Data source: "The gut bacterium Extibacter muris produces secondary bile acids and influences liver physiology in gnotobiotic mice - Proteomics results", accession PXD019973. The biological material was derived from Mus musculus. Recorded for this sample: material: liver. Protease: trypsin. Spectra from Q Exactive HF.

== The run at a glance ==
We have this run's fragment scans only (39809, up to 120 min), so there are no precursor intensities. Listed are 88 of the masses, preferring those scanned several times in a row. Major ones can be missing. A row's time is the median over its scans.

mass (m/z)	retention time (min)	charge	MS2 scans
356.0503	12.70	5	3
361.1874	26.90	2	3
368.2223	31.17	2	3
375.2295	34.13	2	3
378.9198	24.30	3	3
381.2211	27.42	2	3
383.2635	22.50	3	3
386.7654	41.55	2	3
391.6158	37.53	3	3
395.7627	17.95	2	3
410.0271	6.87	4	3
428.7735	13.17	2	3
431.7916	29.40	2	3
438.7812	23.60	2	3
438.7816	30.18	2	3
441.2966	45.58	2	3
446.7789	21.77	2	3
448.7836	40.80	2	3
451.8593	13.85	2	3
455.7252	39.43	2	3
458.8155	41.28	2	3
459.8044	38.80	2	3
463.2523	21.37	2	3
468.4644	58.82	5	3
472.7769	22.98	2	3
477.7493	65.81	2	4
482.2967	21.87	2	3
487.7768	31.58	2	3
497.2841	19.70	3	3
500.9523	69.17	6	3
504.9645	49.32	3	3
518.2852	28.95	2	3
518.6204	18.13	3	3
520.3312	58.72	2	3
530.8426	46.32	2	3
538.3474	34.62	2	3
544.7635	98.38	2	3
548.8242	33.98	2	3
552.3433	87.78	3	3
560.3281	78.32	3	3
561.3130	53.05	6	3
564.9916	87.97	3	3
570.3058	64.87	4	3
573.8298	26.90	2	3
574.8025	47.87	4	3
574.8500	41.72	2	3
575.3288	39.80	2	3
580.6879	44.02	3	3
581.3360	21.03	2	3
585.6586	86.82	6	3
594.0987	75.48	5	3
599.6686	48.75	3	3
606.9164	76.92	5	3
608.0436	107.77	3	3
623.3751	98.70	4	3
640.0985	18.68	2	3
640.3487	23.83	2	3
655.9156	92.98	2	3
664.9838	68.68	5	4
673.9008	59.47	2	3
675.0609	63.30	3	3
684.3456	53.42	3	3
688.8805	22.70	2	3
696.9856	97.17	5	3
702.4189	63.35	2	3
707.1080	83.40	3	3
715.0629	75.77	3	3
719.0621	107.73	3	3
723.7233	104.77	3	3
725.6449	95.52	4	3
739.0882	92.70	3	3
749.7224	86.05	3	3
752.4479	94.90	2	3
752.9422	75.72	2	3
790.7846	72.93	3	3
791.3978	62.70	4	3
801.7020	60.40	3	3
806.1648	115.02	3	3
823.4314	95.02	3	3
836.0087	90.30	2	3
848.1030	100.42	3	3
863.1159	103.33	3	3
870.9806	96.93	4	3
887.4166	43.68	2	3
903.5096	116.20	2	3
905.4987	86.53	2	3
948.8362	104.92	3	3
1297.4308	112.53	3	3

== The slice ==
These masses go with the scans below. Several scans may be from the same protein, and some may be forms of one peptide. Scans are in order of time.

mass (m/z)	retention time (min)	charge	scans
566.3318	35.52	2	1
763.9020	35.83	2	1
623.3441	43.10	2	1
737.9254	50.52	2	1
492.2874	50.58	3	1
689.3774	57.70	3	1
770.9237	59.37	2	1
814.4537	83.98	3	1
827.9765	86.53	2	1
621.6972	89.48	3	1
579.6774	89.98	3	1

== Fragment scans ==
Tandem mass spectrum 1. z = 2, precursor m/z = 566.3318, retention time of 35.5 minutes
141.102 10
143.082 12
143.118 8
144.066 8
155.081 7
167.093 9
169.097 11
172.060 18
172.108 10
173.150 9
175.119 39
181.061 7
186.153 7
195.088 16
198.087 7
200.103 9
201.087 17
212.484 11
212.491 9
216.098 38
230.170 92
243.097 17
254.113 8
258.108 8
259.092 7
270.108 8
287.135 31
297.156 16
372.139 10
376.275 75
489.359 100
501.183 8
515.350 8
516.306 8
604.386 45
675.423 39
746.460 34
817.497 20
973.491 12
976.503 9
Candidate: VSQAAADLK[+229.1629]
Estimated confidence: confident, 99%
Peak labels: 489.36 (y2+), 230.17 (tag ion), 376.28 (y1+), 604.39 (y3+), 675.42 (y4+), 216.10 (SQ internal), 746.46 (y5+), 287.14 (SQA internal), 817.50 (y6+), 297.16 (b3-H2O+), 143.08 (AA internal), 169.10 (b2-H2O+), 172.11 (QA-CO internal), 200.10 (QA internal), 258.11 (AAD internal), 198.09 (SQ-H2O internal)

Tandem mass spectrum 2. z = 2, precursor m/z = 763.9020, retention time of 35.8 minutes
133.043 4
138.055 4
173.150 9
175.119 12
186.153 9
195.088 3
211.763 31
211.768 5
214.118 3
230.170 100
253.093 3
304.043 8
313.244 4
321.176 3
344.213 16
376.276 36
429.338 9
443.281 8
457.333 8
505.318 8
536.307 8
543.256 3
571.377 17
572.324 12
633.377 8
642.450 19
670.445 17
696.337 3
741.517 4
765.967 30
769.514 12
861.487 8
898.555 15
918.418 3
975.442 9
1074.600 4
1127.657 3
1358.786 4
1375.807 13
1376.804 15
Candidate: no reliable match

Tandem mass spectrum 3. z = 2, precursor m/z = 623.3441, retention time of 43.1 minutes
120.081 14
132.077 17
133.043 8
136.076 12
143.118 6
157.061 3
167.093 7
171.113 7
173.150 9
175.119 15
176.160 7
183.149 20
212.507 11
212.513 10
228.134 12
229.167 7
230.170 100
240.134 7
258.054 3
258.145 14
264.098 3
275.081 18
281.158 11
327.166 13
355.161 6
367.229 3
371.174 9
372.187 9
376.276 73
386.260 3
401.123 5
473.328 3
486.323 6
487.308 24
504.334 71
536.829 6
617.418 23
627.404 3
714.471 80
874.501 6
Candidate: SGINC[+57.0215]PIQK[+229.1629]
Estimated confidence: confident, 99%
Peak labels: 230.17 (tag ion), 714.47 (y4+), 376.28 (y1+), 504.33 (y2+), 487.31 (y2-NH3+), 617.42 (y3+), 275.08 (NC[+57.0215] internal), 258.15 (b3+), 228.13 (IN internal), 372.19 (b4+), 371.17 (C[+57.0215]PI internal), 133.04 (Imm-C(cam)), 171.11 (GI internal), 240.13 (b3-H2O+), 355.16 (b4-NH3+), 874.50 (y5+), 143.12 (GI-CO internal), 486.32 (y2-H2O+)

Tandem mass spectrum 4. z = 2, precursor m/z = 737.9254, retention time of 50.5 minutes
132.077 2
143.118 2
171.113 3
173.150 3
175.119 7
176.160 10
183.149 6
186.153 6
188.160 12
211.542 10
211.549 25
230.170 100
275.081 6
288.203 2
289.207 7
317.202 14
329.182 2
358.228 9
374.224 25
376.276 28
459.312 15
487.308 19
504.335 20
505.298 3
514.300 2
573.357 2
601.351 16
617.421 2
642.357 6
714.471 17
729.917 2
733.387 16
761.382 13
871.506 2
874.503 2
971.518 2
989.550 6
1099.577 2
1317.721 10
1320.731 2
Relative to scan 3, the neutral mass is about 229.16 Da heavier. The peaks in common include scan 3's y1+, y2+, y3+, y4+ and y5+. Moved by the same mass: that scan's b3+ to 487.31, b4+ to 601.35.
Candidate: [+229.1629]-SGINC[+57.0215]PIQK[+229.1629]
Estimated confidence: confident, 99%
Peak labels: 230.17 (tag ion), 376.28 (y1+), 374.22 (b2+), 504.34 (y2+), 487.31 (b3+), 714.47 (y4+), 601.35 (b4+), 733.39 (a5+), 459.31 (a3+), 317.20 (b1+), 761.38 (b5+), 289.21 (a1+), 275.08 (NC[+57.0215] internal), 171.11 (GI internal), 1099.58 (b8+), 971.52 (b7+), 143.12 (GI-CO internal), 573.36 (a4+), 874.50 (y5+), 617.42 (y3+)

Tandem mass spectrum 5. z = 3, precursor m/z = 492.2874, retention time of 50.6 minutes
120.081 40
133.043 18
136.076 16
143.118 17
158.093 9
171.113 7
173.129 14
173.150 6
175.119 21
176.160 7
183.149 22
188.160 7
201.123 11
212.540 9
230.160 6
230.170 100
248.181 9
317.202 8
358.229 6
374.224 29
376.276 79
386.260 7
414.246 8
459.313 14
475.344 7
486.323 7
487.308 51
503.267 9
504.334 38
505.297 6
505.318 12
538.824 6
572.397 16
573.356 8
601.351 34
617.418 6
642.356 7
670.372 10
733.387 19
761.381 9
The same neutral mass as scan 4, at another charge and at about the same time. The peaks in common include that scan's b1+, b2+, b3+, b4+, b5+, y1+, y2+ and y3+.
Candidate: [+229.1629]-SGINC[+57.0215]PIQK[+229.1629]
Estimated confidence: confident, 99%
Peak labels: 230.17 (tag ion), 376.28 (y1+), 487.31 (b3+), 504.33 (y2+), 601.35 (b4+), 374.22 (b2+), 733.39 (a5+), 133.04 (Imm-C(cam)), 459.31 (a3+), 761.38 (b5+), 573.36 (a4+), 317.20 (b1+), 486.32 (y2-H2O+), 617.42 (y3+)

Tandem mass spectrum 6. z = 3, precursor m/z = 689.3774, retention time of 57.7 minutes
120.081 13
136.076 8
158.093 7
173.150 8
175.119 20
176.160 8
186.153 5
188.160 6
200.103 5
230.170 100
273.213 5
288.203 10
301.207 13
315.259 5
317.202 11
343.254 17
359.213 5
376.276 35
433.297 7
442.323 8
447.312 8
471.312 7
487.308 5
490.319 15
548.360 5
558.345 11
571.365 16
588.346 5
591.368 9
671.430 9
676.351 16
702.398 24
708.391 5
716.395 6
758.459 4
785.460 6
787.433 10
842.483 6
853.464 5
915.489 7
Candidate: [+229.1629]-LQSLSQQHQAAVEELR
Estimated confidence: confident, 99%
Peak labels: 230.17 (tag ion), 175.12 (y1+), 343.25 (b1+), 558.35 (b3+), 288.20 (y2+), 787.43 (y7+), 671.43 (b4+), 471.31 (b2+), 915.49 (y8+), 158.09 (y1-NH3+), 716.40 (y6+), 315.26 (a1+), 758.46 (b5+)

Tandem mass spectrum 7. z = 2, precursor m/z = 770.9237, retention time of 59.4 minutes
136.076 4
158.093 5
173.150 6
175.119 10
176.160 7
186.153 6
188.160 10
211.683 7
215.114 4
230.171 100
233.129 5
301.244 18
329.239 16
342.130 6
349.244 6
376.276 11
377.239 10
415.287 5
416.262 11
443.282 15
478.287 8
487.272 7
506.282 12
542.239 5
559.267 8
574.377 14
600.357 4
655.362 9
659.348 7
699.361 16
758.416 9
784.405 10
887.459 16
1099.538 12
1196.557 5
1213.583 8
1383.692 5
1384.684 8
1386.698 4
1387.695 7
Candidate: [+229.1629]-FEPYSNPTK[+229.1629]
Estimated confidence: confident, 99%
Peak labels: 230.17 (tag ion), 574.38 (y3+), 506.28 (b2+), 376.28 (y1+), 377.24 (b1+), 758.42 (y5-NH3+), 478.29 (a2+), 349.24 (a1+), 136.08 (Imm-Y)
Likely also present: [+229.1629]-VNPDEVGGEALGR, 2+, precursor 771.41. Ions: 175.12 (y1+), 416.26 (y4+), 443.28 (b2+), 655.36 (b4+), 659.35 (y7+), 784.41 (b5+), 887.46 (y9+), 1099.54 (y11+), 1213.58 (y12+)

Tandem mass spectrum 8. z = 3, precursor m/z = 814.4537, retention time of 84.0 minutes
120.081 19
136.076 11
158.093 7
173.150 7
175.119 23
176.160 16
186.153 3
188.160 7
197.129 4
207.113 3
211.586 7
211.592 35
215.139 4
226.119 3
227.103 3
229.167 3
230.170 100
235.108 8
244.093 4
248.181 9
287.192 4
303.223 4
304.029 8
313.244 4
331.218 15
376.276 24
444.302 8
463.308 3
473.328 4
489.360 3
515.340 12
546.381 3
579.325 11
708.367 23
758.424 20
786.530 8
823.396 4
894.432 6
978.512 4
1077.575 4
Candidate: [+229.1629]-TIAQDYGVLK[+229.1629]ADEGISFR
Estimated confidence: confident, 99%
Peak labels: 230.17 (tag ion), 708.37 (y6+), 175.12 (y1+), 758.42 (b5+), 120.08 (Imm-F), 331.22 (b1+), 515.34 (b3+), 579.33 (y5+), 136.08 (Imm-Y), 444.30 (b2+), 158.09 (y1-NH3+), 894.43 (y8+), 978.51 (b7+), 823.40 (y7+), 303.22 (a1+), 1077.58 (b8+)

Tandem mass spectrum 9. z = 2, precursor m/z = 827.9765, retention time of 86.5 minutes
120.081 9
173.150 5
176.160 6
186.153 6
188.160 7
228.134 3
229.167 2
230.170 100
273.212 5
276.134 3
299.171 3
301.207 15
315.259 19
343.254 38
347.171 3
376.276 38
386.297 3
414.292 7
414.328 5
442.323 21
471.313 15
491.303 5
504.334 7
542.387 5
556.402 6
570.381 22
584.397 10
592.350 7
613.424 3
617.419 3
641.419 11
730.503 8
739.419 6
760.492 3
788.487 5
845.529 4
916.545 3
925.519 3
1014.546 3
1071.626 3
Candidate: [+229.1629]-LVQAFQFTDK[+229.1629]
Estimated confidence: probable, 90%
Peak labels: 230.17 (tag ion), 376.28 (y1+), 343.25 (b1+), 570.38 (b3+), 442.32 (b2+), 315.26 (a1+), 641.42 (b4+), 120.08 (Imm-F), 592.35 (y3+), 739.42 (y4+), 414.33 (a2+), 788.49 (b5+), 542.39 (a3+), 491.30 (y2+), 276.13 (FQ internal), 228.13 (VQ internal), 760.49 (a5+), 916.55 (b6+), 613.42 (a4+), 1014.55 (y6+), 347.17 (QAF internal), 299.17 (VQA internal)
Likely also present: [+229.1629]-AIGLPEDLIQK[+229.1629], 2+, precursor 828.01. Ions: 414.29 (b2+), 471.31 (b3+), 504.33 (y2+), 584.40 (b4+), 617.42 (y3+), 730.50 (y4+), 845.53 (y5+), 925.52 (b7+), 1071.63 (y7+)

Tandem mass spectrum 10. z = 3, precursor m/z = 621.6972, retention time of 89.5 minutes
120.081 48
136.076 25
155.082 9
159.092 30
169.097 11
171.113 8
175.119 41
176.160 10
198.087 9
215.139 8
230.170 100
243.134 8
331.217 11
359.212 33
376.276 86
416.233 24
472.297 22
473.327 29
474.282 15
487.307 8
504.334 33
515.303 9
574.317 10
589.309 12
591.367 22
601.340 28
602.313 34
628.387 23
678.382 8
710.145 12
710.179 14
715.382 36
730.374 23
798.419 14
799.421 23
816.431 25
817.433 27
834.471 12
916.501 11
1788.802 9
Candidate: [+229.1629]-ELENTVLELSQK[+229.1629] isolated at M+2
Estimated confidence: confident, 99%
Peak labels: 230.17 (tag ion), 376.28 (y1+), 715.38 (b4+), 359.21 (b1+), 504.33 (y2+), 601.34 (b3+), 817.43 (b5+ iso1), 816.43 (b5+), 799.42 (b5-H2O+ iso1), 591.37 (y3+), 472.30 (b2+), 798.42 (b5-H2O+), 331.22 (a1+), 487.31 (y2-NH3+)

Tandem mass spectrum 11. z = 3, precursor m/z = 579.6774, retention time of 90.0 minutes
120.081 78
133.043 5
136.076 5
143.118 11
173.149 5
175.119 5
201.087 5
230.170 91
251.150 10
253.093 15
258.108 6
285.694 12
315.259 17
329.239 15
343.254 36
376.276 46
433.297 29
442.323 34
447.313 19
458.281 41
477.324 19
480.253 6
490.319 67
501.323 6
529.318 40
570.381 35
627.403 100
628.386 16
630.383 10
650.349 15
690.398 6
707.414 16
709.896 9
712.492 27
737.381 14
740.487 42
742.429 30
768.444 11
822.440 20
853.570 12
Candidate: [+229.1629]-LVQGILFSC[+57.0215]GGK[+229.1629]
Estimated confidence: confident, 99%
Peak labels: 627.40 (b4+), 230.17 (tag ion), 120.08 (Imm-F), 490.32 (y3+), 376.28 (y1+), 740.49 (b5+), 343.25 (b1+), 570.38 (b3+), 442.32 (b2+), 433.30 (y2+), 712.49 (a5+), 315.26 (a1+), 650.35 (y4+), 737.38 (y5+), 853.57 (b6+), 133.04 (Imm-C(cam))

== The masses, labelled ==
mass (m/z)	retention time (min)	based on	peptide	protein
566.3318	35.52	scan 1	VSQAAADLK[+229.1629]	Gng5
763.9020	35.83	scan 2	not assigned	-
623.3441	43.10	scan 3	SGINC[+57.0215]PIQK[+229.1629]	Npc2
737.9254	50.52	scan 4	[+229.1629]-SGINC[+57.0215]PIQK[+229.1629]	Npc2
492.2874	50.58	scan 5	[+229.1629]-SGINC[+57.0215]PIQK[+229.1629]	Npc2
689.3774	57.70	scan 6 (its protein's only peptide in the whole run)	[+229.1629]-LQSLSQQHQAAVEELR	Golga4 (rests on one peptide)
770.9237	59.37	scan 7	[+229.1629]-FEPYSNPTK[+229.1629]	Hnrnpm
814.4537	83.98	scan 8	[+229.1629]-TIAQDYGVLK[+229.1629]ADEGISFR	Prdx1
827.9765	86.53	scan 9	[+229.1629]-LVQAFQFTDK[+229.1629]	Prdx1
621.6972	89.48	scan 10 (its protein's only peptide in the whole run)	[+229.1629]-ELENTVLELSQK[+229.1629] isolated at M+2	Golga4 (rests on one peptide)
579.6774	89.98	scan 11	[+229.1629]-LVQGILFSC[+57.0215]GGK[+229.1629]	Acsl5

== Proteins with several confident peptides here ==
- Scans 6 and 10: 2 peptides of Golgin subfamily A member 4 (Golga4, Q91VW5). These scans cover residues 651-666 and 999-1010 of its 2238 residues.
- Scans 8 and 9: 2 peptides of Peroxiredoxin-1 (Prdx1, P35700). These scans cover residues 111-128 and 159-168 of its 199 residues.